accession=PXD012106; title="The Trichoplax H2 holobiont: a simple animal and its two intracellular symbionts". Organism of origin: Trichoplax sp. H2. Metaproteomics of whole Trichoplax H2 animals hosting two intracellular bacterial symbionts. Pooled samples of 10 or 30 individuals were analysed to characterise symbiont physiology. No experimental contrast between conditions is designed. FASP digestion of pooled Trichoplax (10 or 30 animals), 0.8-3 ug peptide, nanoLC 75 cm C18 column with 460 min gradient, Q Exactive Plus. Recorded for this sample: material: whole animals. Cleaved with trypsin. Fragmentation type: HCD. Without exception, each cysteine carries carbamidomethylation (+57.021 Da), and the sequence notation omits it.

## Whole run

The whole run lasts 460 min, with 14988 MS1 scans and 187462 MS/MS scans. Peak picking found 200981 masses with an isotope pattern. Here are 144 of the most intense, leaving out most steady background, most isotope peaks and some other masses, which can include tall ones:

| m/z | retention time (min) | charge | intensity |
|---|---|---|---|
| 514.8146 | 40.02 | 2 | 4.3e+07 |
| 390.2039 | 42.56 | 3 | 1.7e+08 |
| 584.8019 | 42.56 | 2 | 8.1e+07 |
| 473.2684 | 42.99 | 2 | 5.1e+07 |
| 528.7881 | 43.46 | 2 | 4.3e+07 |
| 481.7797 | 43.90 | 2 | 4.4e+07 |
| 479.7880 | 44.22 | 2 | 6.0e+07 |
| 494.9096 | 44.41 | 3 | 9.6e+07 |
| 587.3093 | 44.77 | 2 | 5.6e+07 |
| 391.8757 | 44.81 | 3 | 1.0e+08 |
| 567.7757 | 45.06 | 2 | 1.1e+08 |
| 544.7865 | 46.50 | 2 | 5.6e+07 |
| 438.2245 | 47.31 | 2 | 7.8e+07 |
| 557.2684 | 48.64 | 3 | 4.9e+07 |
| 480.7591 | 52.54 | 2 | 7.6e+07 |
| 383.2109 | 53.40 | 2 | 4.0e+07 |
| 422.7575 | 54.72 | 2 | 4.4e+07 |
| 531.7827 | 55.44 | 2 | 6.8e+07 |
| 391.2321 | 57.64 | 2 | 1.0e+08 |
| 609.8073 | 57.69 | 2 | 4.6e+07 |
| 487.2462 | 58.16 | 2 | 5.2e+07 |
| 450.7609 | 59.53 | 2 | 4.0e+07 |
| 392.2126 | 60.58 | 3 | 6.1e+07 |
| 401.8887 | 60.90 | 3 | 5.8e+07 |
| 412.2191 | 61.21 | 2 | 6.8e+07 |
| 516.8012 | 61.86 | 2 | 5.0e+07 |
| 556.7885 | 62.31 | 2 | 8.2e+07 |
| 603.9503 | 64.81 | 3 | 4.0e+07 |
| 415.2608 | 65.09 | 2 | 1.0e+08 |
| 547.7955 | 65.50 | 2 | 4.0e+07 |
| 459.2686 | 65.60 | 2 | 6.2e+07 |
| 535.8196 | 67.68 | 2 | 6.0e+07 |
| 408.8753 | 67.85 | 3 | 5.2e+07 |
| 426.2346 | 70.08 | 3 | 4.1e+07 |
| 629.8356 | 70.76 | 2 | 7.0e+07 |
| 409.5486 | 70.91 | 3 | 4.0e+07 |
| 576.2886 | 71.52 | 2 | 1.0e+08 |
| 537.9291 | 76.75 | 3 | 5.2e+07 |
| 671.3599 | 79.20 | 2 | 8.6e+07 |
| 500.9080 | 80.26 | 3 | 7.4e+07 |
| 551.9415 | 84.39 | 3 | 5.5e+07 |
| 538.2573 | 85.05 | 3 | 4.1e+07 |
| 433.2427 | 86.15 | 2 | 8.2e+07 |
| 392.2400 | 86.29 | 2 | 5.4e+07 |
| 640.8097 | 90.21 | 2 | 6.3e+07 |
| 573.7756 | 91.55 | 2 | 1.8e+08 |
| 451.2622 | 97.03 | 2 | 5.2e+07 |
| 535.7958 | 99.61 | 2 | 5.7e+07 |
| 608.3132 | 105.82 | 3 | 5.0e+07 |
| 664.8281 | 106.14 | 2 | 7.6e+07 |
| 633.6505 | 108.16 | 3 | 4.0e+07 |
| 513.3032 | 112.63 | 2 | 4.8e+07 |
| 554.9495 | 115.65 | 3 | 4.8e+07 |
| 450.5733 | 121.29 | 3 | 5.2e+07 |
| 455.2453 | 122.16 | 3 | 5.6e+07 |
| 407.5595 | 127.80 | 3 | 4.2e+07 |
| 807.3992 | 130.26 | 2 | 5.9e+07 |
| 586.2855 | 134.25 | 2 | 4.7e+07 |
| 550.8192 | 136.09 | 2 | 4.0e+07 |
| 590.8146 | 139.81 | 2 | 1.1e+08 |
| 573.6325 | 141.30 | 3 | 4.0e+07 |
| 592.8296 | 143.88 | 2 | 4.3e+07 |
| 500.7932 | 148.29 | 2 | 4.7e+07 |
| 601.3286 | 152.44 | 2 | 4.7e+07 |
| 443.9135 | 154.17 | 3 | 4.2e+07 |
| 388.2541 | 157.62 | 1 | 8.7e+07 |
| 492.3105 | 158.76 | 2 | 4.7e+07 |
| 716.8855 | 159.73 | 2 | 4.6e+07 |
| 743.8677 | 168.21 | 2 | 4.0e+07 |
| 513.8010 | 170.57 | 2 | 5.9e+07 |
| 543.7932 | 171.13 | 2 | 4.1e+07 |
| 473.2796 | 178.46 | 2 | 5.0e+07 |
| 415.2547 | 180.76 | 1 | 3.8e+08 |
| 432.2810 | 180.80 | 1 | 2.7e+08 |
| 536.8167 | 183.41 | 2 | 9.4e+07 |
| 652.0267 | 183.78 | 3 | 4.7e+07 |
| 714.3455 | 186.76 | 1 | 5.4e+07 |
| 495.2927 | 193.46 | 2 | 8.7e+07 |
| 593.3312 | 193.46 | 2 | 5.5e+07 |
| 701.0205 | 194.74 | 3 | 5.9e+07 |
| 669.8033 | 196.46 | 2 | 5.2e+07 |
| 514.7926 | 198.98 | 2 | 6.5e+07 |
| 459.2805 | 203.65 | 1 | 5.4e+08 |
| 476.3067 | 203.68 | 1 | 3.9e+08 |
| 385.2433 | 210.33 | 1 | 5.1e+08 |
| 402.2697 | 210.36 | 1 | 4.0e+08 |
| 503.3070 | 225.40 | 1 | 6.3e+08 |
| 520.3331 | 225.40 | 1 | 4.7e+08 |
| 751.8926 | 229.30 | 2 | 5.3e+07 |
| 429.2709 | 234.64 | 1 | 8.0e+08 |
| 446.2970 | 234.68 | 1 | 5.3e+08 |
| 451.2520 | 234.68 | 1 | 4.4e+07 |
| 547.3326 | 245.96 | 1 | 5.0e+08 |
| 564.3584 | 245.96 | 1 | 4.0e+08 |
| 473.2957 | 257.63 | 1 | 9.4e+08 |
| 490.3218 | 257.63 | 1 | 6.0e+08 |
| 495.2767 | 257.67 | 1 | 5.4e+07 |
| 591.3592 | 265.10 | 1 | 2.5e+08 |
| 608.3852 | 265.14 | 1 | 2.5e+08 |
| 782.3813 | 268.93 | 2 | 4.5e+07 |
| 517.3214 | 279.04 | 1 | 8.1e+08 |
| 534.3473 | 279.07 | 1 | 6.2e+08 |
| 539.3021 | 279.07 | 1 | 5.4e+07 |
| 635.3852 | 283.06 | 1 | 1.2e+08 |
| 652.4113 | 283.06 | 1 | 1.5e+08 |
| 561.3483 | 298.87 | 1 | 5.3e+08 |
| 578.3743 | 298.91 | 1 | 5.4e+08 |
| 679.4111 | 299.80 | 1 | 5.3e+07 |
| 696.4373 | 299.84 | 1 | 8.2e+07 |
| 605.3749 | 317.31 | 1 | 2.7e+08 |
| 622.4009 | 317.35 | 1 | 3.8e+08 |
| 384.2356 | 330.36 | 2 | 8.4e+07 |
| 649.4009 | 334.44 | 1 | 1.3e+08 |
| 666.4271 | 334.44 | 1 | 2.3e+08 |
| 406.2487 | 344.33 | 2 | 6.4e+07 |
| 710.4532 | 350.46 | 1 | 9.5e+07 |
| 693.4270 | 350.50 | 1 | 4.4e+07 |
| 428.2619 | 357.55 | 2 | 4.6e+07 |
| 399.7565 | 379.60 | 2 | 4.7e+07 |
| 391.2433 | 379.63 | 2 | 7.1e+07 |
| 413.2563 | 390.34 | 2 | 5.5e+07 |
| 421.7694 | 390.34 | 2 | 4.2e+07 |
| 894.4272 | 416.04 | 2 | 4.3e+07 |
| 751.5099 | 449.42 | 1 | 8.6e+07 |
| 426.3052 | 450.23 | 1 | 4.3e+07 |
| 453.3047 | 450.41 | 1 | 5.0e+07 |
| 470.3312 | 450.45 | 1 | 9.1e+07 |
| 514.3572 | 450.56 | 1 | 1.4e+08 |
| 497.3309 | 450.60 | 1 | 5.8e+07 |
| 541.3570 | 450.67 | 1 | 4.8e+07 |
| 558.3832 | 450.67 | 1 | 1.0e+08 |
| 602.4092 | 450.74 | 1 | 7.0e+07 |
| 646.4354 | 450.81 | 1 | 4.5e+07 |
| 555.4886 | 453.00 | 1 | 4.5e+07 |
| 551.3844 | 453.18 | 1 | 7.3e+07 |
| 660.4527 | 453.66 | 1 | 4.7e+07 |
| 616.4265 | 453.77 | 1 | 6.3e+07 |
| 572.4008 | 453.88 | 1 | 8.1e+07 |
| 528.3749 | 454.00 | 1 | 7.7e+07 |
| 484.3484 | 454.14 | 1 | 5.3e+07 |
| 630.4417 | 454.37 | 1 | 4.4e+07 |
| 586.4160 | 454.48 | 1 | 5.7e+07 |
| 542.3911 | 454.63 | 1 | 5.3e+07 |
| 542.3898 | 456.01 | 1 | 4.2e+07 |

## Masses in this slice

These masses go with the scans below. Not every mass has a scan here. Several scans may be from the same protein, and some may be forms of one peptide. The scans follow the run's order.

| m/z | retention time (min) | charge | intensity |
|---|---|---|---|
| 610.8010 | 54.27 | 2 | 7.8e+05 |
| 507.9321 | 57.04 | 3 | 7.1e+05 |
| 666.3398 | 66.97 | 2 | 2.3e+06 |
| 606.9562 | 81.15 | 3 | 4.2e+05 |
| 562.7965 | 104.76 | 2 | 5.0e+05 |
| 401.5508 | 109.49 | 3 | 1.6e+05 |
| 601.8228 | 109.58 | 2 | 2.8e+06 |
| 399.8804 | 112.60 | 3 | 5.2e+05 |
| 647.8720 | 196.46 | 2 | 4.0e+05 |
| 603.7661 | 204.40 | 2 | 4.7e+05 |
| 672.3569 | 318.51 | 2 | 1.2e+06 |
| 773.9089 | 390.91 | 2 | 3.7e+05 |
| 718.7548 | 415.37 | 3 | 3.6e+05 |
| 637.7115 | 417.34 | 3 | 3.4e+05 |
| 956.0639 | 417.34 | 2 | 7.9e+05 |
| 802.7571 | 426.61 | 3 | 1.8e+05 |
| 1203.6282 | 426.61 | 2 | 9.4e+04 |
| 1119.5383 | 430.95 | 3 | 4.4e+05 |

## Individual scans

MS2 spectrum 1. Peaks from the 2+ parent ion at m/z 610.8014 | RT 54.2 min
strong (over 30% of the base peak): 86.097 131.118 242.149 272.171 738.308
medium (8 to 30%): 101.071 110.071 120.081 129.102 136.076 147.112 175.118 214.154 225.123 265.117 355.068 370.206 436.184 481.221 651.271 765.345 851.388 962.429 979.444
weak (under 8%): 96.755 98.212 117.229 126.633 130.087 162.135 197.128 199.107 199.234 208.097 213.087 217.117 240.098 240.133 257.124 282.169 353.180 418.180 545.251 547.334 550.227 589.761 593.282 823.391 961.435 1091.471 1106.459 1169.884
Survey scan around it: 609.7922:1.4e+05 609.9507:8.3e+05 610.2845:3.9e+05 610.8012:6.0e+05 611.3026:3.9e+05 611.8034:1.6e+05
Proposed sequence: LQQLSTNCEK
Conf.: 99%
Matched peaks: 86.097 [imm. L/I], 101.071 [imm. Q], 129.102 [y1-H2O], 130.087 [y1-NH3], 147.112 [y1], 214.154 [a2], 225.123 [b2-NH3], 242.149 [b2], 257.124 [internal-QQ], 353.180 [b3-NH3], 370.206 [b3], 418.180 [y3-H2O], 436.184 [y3], 481.221 [y8-H2O++], 545.251 [y9-H2O++], 550.227 [y4], 651.271 [y5], 738.308 [y6], 851.388 [y7], 961.435 [y8-H2O], 962.429 [y8-NH3], 979.444 [y8]

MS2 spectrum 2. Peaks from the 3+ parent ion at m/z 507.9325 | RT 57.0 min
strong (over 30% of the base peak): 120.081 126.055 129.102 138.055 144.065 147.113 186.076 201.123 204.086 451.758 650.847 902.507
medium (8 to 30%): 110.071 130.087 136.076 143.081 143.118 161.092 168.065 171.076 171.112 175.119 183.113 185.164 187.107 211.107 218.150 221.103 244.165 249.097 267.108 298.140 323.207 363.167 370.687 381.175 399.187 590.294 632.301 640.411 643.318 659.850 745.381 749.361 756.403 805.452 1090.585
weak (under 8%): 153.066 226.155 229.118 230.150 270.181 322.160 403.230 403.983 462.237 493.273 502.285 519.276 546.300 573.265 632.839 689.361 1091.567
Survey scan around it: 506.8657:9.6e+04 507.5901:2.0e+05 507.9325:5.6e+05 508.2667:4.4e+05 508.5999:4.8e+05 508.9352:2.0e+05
Proposed sequence: EVSTPPKSQFAK with O-linked sugar of composition HexNAc1 (+203.079 Da) (unlocalised)
Conf.: 90%
Matched peaks: 120.081 [imm. F], 129.102 [y1-H2O], 130.087 [y1-NH3], 138.055 [HexNAc fragment oxonium], 144.065 [HexNAc fragment oxonium], 147.113 [y1], 168.065 [HexNAc-2H2O oxonium], 183.113 [y3++], 186.076 [HexNAc-H2O oxonium], 187.107 [internal-VS], 201.123 [a2], 204.086 [HexNAc oxonium], 211.107 [b2-H2O], 218.150 [y2], 226.155 [internal-PK], 229.118 [b2], 298.140 [b3-H2O], 323.207 [internal-PPK], 363.167 [internal-SQF], 399.187 [b4-H2O], 403.230 [y7++], 451.758 [y8++], 493.273 [y4], 502.285 [y9++], 659.850 [Y0++], 805.452 [y7], 902.507 [y8], 1090.585 [y10]

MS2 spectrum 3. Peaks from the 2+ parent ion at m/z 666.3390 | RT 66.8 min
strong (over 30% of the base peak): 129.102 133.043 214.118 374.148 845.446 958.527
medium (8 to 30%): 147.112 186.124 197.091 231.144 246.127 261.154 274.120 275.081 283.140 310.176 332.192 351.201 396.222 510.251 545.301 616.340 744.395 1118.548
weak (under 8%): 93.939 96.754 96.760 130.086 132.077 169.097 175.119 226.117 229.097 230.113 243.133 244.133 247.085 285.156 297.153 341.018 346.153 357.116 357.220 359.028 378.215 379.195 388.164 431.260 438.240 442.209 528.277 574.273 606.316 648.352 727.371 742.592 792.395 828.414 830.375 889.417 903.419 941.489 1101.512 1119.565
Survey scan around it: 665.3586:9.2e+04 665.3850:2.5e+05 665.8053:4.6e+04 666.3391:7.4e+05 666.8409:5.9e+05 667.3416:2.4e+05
Proposed sequence: VNCITQANVANK
Conf.: 99%
Matched peaks: 129.102 [y1-H2O], 130.086 [y1-NH3], 133.043 [imm. C(cam)], 147.112 [y1], 186.124 [a2], 197.091 [b2-NH3], 214.118 [b2], 230.113 [internal-TQ], 246.127 [internal-CI-CO], 247.085 [internal-NC-CO], 261.154 [y2], 274.120 [internal-CI], 275.081 [internal-NC], 285.156 [internal-ANV], 332.192 [y3], 346.153 [a3], 374.148 [b3], 388.164 [internal-NCI], 431.260 [y4], 528.277 [y5-NH3], 545.301 [y5], 616.340 [y6], 727.371 [y7-NH3], 744.395 [y7], 828.414 [y8-NH3], 845.446 [y8], 958.527 [y9]

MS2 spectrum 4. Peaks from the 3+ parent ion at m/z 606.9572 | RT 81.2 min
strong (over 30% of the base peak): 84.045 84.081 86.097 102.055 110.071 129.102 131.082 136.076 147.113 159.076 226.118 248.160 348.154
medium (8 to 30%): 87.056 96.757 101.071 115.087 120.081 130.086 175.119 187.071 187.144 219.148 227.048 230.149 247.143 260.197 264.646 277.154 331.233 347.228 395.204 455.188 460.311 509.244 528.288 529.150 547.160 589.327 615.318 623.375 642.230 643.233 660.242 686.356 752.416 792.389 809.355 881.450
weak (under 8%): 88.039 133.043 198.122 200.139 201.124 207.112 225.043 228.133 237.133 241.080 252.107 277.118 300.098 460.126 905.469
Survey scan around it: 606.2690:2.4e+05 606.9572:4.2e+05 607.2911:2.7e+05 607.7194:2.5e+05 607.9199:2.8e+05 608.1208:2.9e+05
Proposed sequence: SAVHNQDGEEEYLVTK
Conf.: 99%
Matched peaks: 84.045 [imm. E-H2O], 84.081 [imm. K-NH3], 86.097 [imm. L/I], 87.056 [imm. N], 88.039 [imm. D], 101.071 [imm. Q], 102.055 [imm. E], 110.071 [imm. H], 129.102 [y1-H2O], 130.086 [y1-NH3], 131.082 [a2], 136.076 [imm. Y], 147.113 [y1], 159.076 [b2], 230.149 [a3], 248.160 [y2], 347.228 [y3], 395.204 [b4], 460.311 [y4], 509.244 [b5], 623.375 [y5], 752.416 [y6], 809.355 [b8]

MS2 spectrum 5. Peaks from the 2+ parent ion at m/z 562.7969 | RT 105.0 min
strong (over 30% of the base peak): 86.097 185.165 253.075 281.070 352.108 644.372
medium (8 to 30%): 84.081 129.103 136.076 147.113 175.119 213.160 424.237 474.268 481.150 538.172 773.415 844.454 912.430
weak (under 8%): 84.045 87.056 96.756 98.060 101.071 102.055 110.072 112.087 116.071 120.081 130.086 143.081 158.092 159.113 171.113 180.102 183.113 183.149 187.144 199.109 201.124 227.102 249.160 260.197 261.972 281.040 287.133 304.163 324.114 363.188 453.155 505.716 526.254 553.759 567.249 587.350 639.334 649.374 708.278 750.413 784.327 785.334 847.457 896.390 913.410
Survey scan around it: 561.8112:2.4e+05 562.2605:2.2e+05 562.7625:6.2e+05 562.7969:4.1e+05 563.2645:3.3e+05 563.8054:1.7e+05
Proposed sequence: IVGSELYSEK
Conf.: 70%
Matched peaks: 84.045 [imm. E-H2O], 84.081 [imm. K-NH3], 86.097 [imm. L/I], 102.055 [imm. E], 129.103 [y1-H2O], 130.086 [y1-NH3], 136.076 [imm. Y], 147.113 [y1], 185.165 [a2], 213.160 [b2], 363.188 [y3], 526.254 [y4], 639.334 [y5], 912.430 [y8]

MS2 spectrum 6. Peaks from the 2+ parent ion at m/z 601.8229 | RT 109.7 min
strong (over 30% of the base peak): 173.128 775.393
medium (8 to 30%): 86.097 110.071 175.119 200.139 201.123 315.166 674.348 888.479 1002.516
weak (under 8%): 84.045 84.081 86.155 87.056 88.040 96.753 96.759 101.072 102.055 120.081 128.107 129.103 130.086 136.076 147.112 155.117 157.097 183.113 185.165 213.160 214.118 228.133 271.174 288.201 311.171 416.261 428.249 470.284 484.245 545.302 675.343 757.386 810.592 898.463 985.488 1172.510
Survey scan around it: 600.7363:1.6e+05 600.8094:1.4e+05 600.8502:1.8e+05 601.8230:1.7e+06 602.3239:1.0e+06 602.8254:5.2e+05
Proposed sequence: TVNLTEEQIR
Conf.: 99%
Matched peaks: 84.045 [imm. E-H2O], 86.097 [imm. L/I], 87.056 [imm. N], 101.072 [imm. Q], 102.055 [imm. E], 173.128 [a2], 175.119 [y1], 183.113 [b2-H2O], 200.139 [internal-NL-CO], 201.123 [b2], 214.118 [internal-VN], 228.133 [internal-NL], 271.174 [y2-NH3], 288.201 [y2], 315.166 [b3], 416.261 [y3], 428.249 [b4], 545.302 [y4], 674.348 [y5], 757.386 [y6-H2O], 775.393 [y6], 888.479 [y7], 985.488 [y8-NH3], 1002.516 [y8]

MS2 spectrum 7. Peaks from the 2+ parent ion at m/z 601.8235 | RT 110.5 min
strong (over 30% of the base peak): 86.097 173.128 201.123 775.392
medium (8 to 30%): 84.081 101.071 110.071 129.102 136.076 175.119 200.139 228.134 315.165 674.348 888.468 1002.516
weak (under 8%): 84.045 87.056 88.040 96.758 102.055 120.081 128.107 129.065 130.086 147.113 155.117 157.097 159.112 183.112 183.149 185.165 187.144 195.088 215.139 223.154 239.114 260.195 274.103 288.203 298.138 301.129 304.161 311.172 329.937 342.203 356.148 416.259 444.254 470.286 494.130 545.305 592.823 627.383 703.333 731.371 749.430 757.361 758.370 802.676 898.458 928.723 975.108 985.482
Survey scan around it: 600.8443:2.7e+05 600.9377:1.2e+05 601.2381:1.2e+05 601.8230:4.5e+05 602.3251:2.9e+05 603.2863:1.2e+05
Same precursor as scan 6. Shared peaks include that scan's y1, y2, y3, y4, y5, y6, y7 and y8.
Proposed sequence: TVNLTEEQIR
Conf.: 99%
Matched peaks: 84.045 [imm. E-H2O], 86.097 [imm. L/I], 87.056 [imm. N], 101.071 [imm. Q], 102.055 [imm. E], 173.128 [a2], 175.119 [y1], 183.112 [b2-H2O], 187.144 [internal-LT-CO], 200.139 [internal-NL-CO], 201.123 [b2], 215.139 [internal-LT], 228.134 [internal-NL], 288.203 [y2], 298.138 [b3-NH3], 315.165 [b3], 416.259 [y3], 545.305 [y4], 592.823 [precursor-H2O++], 674.348 [y5], 758.370 [y6-NH3], 775.392 [y6], 888.468 [y7], 985.482 [y8-NH3], 1002.516 [y8]

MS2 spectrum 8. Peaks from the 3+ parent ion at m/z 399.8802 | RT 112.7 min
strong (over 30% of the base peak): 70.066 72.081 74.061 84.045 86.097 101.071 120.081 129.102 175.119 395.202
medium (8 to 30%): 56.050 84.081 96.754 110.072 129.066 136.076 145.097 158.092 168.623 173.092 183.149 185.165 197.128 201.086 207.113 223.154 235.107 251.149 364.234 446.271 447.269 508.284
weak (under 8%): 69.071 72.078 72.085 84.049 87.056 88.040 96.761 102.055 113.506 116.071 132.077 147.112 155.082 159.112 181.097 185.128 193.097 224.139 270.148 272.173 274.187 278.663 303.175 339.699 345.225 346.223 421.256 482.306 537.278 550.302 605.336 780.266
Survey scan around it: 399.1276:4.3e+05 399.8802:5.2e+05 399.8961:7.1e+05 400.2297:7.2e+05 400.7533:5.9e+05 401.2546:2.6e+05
Proposed sequence: TAEAFKEFVR
Conf.: 90%
Matched peaks: 72.081 [imm. V], 74.061 [a1], 84.045 [imm. E-H2O], 84.081 [imm. K-NH3], 102.055 [imm. E], 120.081 [imm. F], 145.097 [a2], 155.082 [b2-H2O], 158.092 [y1-NH3], 173.092 [b2], 175.119 [y1], 274.187 [y2], 339.699 [y5++], 421.256 [y3], 550.302 [y4]
Probable second peptide in the scan: HLITQPLGYR/3 at m/z 399.90, with 251.149 [b2], 364.234 [b3], 395.202 [y3], 508.284 [y4], 605.336 [y5]

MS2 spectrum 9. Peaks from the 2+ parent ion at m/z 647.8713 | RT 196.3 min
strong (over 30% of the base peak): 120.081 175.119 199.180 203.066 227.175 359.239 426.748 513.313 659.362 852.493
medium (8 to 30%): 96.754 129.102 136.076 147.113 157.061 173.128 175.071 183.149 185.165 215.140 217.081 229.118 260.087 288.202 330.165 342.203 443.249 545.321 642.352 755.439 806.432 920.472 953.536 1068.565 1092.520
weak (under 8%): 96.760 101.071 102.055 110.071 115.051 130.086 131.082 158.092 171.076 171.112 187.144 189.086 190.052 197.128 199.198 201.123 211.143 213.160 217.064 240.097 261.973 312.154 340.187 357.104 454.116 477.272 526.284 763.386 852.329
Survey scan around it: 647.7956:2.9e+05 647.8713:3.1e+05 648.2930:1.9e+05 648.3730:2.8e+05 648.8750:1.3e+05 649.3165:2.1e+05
Proposed sequence: LLDTPIEPIQR
Conf.: 99%
Matched peaks: 101.071 [imm. Q], 102.055 [imm. E], 158.092 [y1-NH3], 175.119 [y1], 183.149 [internal-PI-CO], 189.086 [internal-DT-CO], 199.180 [a2], 201.123 [internal-LD-CO], 211.143 [internal-PI], 217.081 [internal-DT], 227.175 [b2], 229.118 [internal-LD], 312.154 [internal-LDT-H2O], 330.165 [internal-LDT], 340.187 [internal-PIE], 342.203 [b3], 426.748 [y7++], 443.249 [b4], 477.272 [y8++], 513.313 [y4], 642.352 [y5], 755.439 [y6], 852.493 [y7], 953.536 [y8], 1068.565 [y9]
Probable second peptide in the scan: SDGDNFNWALR/2 at m/z 647.79, with 203.066 [b2], 260.087 [b3], 288.202 [y2], 359.239 [y3], 545.321 [y4], 659.362 [y5], 806.432 [y6], 920.472 [y7], 1092.520 [y9]

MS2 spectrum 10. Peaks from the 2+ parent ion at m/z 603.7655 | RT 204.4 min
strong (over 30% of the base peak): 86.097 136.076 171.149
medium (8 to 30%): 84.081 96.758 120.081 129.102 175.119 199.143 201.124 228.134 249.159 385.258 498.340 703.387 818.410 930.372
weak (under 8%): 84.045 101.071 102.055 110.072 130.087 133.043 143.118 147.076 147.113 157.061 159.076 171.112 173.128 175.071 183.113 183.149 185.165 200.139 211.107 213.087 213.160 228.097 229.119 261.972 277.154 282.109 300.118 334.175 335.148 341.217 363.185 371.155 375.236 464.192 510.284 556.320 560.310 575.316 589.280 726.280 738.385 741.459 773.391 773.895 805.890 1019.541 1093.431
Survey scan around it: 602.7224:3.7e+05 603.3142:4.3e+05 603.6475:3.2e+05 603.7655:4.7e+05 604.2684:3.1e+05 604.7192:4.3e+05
Proposed sequence: IYGFFDECR
Conf.: 99%
Matched peaks: 84.045 [imm. E-H2O], 86.097 [imm. L/I], 102.055 [imm. E], 120.081 [imm. F], 133.043 [imm. C(cam)], 136.076 [imm. Y], 175.119 [y1], 249.159 [a2], 277.154 [b2], 334.175 [b3], 335.148 [y2], 464.192 [y3], 726.280 [y5], 930.372 [y7], 1093.431 [y8]

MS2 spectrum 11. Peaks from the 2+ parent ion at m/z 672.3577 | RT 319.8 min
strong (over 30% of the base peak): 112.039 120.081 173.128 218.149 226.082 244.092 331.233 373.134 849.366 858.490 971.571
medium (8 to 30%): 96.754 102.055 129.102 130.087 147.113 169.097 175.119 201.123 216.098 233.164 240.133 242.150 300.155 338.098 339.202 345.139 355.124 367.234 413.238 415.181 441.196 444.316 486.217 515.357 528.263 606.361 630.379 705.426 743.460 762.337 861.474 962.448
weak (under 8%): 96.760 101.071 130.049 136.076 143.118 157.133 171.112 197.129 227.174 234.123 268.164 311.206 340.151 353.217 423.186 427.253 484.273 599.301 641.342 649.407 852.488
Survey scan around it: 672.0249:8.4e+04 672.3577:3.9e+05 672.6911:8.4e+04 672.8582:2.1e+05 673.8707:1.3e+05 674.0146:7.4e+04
Proposed sequence: [Acetyl]-SNELDIDAIIAK
Conf.: 99%
Matched peaks: 102.055 [a1], 129.102 [y1-H2O], 130.049 [b1], 130.087 [y1-NH3], 147.113 [y1], 201.123 [y2-NH3], 216.098 [a2], 218.149 [y2], 226.082 [b2-H2O], 227.174 [internal-II], 244.092 [b2], 300.155 [internal-IDA], 331.233 [y3], 345.139 [a3], 355.124 [b3-H2O], 373.134 [b3], 413.238 [internal-IDAI], 415.181 [internal-DIDA], 444.316 [y4], 486.217 [b4], 515.357 [y5], 630.379 [y6], 743.460 [y7], 858.490 [y8], 971.571 [y9]

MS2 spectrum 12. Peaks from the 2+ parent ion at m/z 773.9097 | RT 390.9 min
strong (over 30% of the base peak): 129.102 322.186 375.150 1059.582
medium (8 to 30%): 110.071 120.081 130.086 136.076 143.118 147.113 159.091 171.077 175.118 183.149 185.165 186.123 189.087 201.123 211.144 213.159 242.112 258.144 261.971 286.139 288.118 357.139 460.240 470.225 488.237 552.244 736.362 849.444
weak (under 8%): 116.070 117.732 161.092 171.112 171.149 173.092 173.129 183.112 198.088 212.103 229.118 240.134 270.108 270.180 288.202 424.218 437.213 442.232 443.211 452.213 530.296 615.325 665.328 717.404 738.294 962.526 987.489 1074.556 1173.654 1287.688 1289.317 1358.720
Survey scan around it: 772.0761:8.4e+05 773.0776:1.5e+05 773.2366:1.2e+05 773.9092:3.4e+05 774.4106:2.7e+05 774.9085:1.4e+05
Proposed sequence: STADLPLIAIDDFR
Conf.: 99%
Matched peaks: 120.081 [imm. F], 161.092 [a2], 171.077 [b2-H2O], 173.092 [internal-TA], 175.118 [y1], 183.149 [internal-LP-CO], 189.087 [b2], 201.123 [internal-DL-CO], 211.144 [internal-LP], 229.118 [internal-DL], 242.112 [b3-H2O], 270.108 [internal-TAD-H2O], 288.118 [internal-TAD], 322.186 [y2], 357.139 [b4-H2O], 375.150 [b4], 437.213 [y3], 460.240 [a5], 470.225 [b5-H2O], 488.237 [b5], 530.296 [y9++], 552.244 [y4], 665.328 [y5], 736.362 [y6], 849.444 [y7], 962.526 [y8], 1059.582 [y9], 1287.688 [y11], 1358.720 [y12]

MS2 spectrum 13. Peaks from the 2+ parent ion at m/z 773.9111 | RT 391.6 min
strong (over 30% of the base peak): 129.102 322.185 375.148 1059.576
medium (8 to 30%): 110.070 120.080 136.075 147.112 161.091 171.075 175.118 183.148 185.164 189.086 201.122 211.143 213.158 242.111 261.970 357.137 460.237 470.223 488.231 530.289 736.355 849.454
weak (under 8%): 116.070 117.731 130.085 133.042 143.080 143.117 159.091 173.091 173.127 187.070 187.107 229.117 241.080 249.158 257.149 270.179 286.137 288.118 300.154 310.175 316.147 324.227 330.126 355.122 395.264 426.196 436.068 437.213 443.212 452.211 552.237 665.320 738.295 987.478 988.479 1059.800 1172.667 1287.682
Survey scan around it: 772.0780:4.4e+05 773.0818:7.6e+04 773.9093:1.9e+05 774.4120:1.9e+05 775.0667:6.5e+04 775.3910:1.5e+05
Same precursor as scan 12. Recurring here: that scan's y2, y3, y4, y5, y6, y9, y9++ and y11.
Proposed sequence: STADLPLIAIDDFR
Conf.: 99%
Matched peaks: 120.080 [imm. F], 161.091 [a2], 171.075 [b2-H2O], 173.091 [internal-TA], 175.118 [y1], 183.148 [internal-LP-CO], 187.070 [internal-AD], 189.086 [b2], 201.122 [internal-DL-CO], 211.143 [internal-LP], 229.117 [internal-DL], 242.111 [b3-H2O], 288.118 [internal-TAD], 300.154 [internal-ADL], 322.185 [y2], 324.227 [internal-LPL], 357.137 [b4-H2O], 375.148 [b4], 395.264 [internal-PLIA], 437.213 [y3], 460.237 [a5], 470.223 [b5-H2O], 488.231 [b5], 530.289 [y9++], 552.237 [y4], 665.320 [y5], 736.355 [y6], 1059.576 [y9], 1172.667 [y10], 1287.682 [y11]

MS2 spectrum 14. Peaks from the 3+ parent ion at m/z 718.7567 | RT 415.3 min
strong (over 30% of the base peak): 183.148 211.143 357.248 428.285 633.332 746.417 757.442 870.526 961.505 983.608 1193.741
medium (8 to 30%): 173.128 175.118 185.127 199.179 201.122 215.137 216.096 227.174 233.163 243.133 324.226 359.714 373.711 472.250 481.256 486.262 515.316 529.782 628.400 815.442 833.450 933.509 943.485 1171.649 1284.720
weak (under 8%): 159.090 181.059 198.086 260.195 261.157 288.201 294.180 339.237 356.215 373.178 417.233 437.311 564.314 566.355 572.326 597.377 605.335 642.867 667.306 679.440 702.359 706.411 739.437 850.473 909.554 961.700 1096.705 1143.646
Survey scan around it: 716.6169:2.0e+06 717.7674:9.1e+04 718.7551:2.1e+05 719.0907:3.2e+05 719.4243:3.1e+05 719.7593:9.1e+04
Proposed sequence: SREIFLSQPILLELSAPLK
Conf.: 99%
Matched peaks: 173.128 [internal-LS-CO], 183.148 [internal-PI-CO], 198.086 [internal-SQ-H2O], 199.179 [internal-IL-CO], 201.122 [internal-LS], 211.143 [internal-PI], 215.137 [internal-EI-CO], 216.096 [internal-SQ], 227.174 [internal-IL], 233.163 [internal-IF-CO], 243.133 [internal-EI], 260.195 [y2], 261.157 [internal-IF], 324.226 [internal-PIL], 339.237 [y3-H2O], 356.215 [internal-LLE], 357.248 [y3], 373.178 [b3], 373.711 [b6++], 428.285 [y4], 437.311 [internal-PILL], 472.250 [b8-H2O++], 481.256 [b8++], 486.262 [b4], 515.316 [y5], 529.782 [b9++], 566.355 [internal-PILLE], 597.377 [y11++], 605.335 [a5], 628.400 [y6], 633.332 [b5], 642.867 [b11++], 679.440 [internal-PILLEL], 739.437 [y7-H2O], 746.417 [b6], 757.442 [y7], 815.442 [b7-H2O], 833.450 [b7], 870.526 [y8], 933.509 [a8], 961.505 [b8], 983.608 [y9], 1143.646 [a10], 1171.649 [b10], 1193.741 [y11], 1284.720 [b11]

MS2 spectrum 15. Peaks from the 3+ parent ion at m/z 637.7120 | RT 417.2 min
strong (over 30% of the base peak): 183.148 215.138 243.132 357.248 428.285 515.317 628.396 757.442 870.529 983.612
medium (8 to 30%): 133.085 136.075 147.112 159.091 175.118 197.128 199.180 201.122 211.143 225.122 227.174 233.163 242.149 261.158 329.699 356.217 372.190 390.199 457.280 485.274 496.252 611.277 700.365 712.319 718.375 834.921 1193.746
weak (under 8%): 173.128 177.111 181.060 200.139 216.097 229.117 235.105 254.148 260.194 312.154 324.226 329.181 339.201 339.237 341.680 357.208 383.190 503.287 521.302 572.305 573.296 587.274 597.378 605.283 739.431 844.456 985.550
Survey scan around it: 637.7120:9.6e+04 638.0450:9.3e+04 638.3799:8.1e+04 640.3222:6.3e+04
Relative to scan 14, the neutral mass is about 243.13 Da lighter. Recurring here: scan 14's y4, y5, y6, y7, y8, y9, y11 and y11++. Shifted by that mass: scan 14's b4 to 243.132 (b2 here), b5 to 390.199 (b3 here), b6 to 503.287 (b4 here), b8 to 718.375 (b6 here).
Proposed sequence: EIFLSQPILLELSAPLK
Conf.: 99%
Matched peaks: 147.112 [y1], 173.128 [internal-LS-CO], 183.148 [internal-PI-CO], 199.180 [internal-IL-CO], 201.122 [internal-LS], 211.143 [internal-PI], 215.138 [a2], 216.097 [internal-SQ], 225.122 [b2-H2O], 227.174 [internal-IL], 233.163 [internal-IF-CO], 243.132 [b2], 260.194 [y2], 261.158 [internal-IF], 324.226 [internal-PIL], 329.181 [internal-LSQ], 339.201 [internal-QPI], 339.237 [y3-H2O], 356.217 [internal-LLE], 357.248 [y3], 372.190 [b3-H2O], 390.199 [b3], 428.285 [y4], 485.274 [b4-H2O], 503.287 [b4], 515.317 [y5], 572.305 [b5-H2O], 597.378 [y11++], 628.396 [y6], 700.365 [b6-H2O], 718.375 [b6], 739.431 [y7-H2O], 757.442 [y7], 870.529 [y8], 983.612 [y9], 1193.746 [y11]

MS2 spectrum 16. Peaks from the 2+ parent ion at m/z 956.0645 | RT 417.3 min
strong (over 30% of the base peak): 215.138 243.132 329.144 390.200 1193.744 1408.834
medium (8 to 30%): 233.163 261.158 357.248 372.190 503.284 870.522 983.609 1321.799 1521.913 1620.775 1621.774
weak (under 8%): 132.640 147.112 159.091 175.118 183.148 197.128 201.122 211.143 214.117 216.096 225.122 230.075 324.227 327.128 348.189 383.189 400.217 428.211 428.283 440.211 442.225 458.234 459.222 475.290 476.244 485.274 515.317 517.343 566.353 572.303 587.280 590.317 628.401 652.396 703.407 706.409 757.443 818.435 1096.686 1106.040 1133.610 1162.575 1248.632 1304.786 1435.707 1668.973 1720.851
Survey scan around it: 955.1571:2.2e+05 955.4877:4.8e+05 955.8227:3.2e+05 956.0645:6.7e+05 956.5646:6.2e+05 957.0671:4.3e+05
The same neutral mass as scan 15, in a different charge state and at about the same time. Shared peaks include scan 15's y3, y4, y5, y6, y7, y8, y9 and y11.
Proposed sequence: EIFLSQPILLELSAPLK
Conf.: 99%
Matched peaks: 147.112 [y1], 183.148 [internal-PI-CO], 201.122 [internal-LS], 211.143 [internal-PI], 215.138 [a2], 216.096 [internal-SQ], 225.122 [b2-H2O], 233.163 [internal-IF-CO], 243.132 [b2], 261.158 [internal-IF], 324.227 [internal-PIL], 348.189 [internal-FLS], 357.248 [y3], 372.190 [b3-H2O], 390.200 [b3], 428.283 [y4], 475.290 [a4], 476.244 [internal-FLSQ], 485.274 [b4-H2O], 503.284 [b4], 515.317 [y5], 566.353 [internal-PILLE], 572.303 [b5-H2O], 590.317 [b5], 628.401 [y6], 652.396 [y12-H2O++], 757.443 [y7], 870.522 [y8], 983.609 [y9], 1096.686 [y10], 1193.744 [y11], 1304.786 [y12-NH3], 1321.799 [y12], 1408.834 [y13], 1521.913 [y14], 1668.973 [y15]
Probable second peptide in the scan: VNDVILGGTFQVGEWDTTLDADITKR/3 at m/z 955.15, with 175.118 [y1], 214.117 [b2], 329.144 [b3], 428.211 [b4], 517.343 [y4], 703.407 [y6], 818.435 [y7], 1133.610 [y10], 1248.632 [y11], 1620.775 [y14]

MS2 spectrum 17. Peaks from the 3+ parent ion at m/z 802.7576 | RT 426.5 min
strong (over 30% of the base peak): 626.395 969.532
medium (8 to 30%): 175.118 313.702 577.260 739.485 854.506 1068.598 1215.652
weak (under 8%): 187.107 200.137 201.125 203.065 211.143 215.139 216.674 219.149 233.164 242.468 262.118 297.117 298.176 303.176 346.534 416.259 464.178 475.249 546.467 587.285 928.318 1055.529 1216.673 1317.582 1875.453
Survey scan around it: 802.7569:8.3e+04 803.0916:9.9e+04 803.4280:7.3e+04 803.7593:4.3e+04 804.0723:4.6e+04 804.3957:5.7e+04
Proposed sequence: SDFNIGEITTLFVDDLPIIQR
Conf.: 99%
Matched peaks: 175.118 [y1], 203.065 [b2], 211.143 [internal-LP], 215.139 [internal-IT], 262.118 [internal-FN], 303.176 [y2], 313.702 [y5++], 416.259 [y3], 464.178 [b4], 475.249 [internal-LFVD], 577.260 [b5], 626.395 [y5], 739.485 [y6], 854.506 [y7], 969.532 [y8], 1068.598 [y9], 1215.652 [y10]

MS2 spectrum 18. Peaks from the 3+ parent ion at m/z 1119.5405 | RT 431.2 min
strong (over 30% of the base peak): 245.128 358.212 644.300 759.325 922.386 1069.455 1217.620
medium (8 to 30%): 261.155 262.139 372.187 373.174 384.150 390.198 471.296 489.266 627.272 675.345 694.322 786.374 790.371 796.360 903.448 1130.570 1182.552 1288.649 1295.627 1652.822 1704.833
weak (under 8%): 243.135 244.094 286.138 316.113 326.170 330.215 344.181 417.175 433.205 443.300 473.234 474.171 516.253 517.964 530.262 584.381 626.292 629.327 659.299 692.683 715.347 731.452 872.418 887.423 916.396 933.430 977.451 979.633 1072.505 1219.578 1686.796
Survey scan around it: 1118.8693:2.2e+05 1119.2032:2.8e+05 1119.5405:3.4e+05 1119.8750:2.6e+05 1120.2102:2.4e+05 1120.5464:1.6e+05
Proposed sequence: EITFQNAEELTEEGLPFLLLFYDPNGDNK
Conf.: 90%
Matched peaks: 243.135 [b2], 245.128 [internal-PF], 261.155 [y2], 316.113 [internal-EEG], 326.170 [b3-H2O], 344.181 [b3], 358.212 [internal-LPF], 384.150 [internal-DPNG], 433.205 [y4], 471.296 [internal-LPFL], 473.234 [b4-H2O], 584.381 [internal-PFLLL], 626.292 [y6-H2O], 627.272 [y6-NH3], 644.300 [y6], 715.347 [b6-H2O], 731.452 [internal-PFLLLF], 759.325 [y7], 786.374 [b7-H2O], 903.448 [y16-NH3++], 916.396 [b8-NH3], 922.386 [y8], 933.430 [b8], 1069.455 [y9], 1182.552 [y10], 1295.627 [y11], 1652.822 [y14], 1686.796 [b15-H2O]

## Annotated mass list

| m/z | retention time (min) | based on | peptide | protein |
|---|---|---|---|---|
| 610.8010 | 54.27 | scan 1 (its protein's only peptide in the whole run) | LQQLSTNCEK | Golgi SNAP receptor complex member 2 (B3RMZ9) (rests on one peptide) |
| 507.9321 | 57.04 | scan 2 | EVSTPPKSQFAK with O-linked sugar of composition HexNAc1 (+203.079 Da); the site is not settled | Thioredoxin domain-containing protein (B3RRE2) |
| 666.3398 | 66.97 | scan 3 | VNCITQANVANK | Thioredoxin domain-containing protein (B3RRE2) |
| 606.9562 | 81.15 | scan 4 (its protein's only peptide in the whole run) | SAVHNQDGEEEYLVTK | Uncharacterized protein (B3RIW7) (rests on one peptide) |
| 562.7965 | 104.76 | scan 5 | IVGSELYSEK (uncertain) | Thioredoxin domain-containing protein (B3RRE2), if the peptide is right |
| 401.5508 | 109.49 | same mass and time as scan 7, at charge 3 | TVNLTEEQIR | Serine/threonine-protein phosphatase (B3RZ51) |
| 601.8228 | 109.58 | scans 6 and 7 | TVNLTEEQIR | Serine/threonine-protein phosphatase (B3RZ51) |
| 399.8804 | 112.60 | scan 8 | TAEAFKEFVR | Thioredoxin domain-containing protein (B3RRE2) |
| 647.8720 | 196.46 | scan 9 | LLDTPIEPIQR | RNA helicase (B3S353) |
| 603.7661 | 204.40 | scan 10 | IYGFFDECR | Serine/threonine-protein phosphatase (B3RZ51) |
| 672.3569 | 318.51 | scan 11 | [Acetyl]-SNELDIDAIIAK | Serine/threonine-protein phosphatase (B3RZ51) |
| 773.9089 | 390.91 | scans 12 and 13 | STADLPLIAIDDFR | Thioredoxin domain-containing protein (B3RRE2) |
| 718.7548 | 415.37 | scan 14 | SREIFLSQPILLELSAPLK | Serine/threonine-protein phosphatase (B3RZ51) |
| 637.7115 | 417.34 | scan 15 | EIFLSQPILLELSAPLK | Serine/threonine-protein phosphatase (B3RZ51) |
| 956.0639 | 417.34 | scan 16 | EIFLSQPILLELSAPLK | Serine/threonine-protein phosphatase (B3RZ51) |
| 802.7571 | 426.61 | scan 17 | SDFNIGEITTLFVDDLPIIQR | RNA helicase (B3S353) |
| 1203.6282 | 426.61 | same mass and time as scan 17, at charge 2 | SDFNIGEITTLFVDDLPIIQR | RNA helicase (B3S353) |
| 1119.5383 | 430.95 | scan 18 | EITFQNAEELTEEGLPFLLLFYDPNGDNK | Thioredoxin domain-containing protein (B3RRE2) |

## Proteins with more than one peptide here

- Scans 2, 3, 8, 12, 13 and 18: 5 peptides of Thioredoxin domain-containing protein (TRIADDRAFT_37324, B3RRE2, Trichoplax adhaerens). These scans cover residues 58-69, 96-105, 214-242, 282-295 and 354-365 of its 382 residues. Scan 5 may belong here too.
- Scans 6, 7, 10, 11, 14, 15 and 16: 5 peptides of Serine/threonine-protein phosphatase (TRIADDRAFT_27087, B3RZ51, Trichoplax adhaerens). These scans cover residues 2-13, 25-34, 40-58 and 131-139 of its 323 residues.
- Scans 9 and 17: 2 peptides of RNA helicase (TRIADDRAFT_58600, B3S353, Trichoplax adhaerens). These scans cover residues 443-474 of its 681 residues.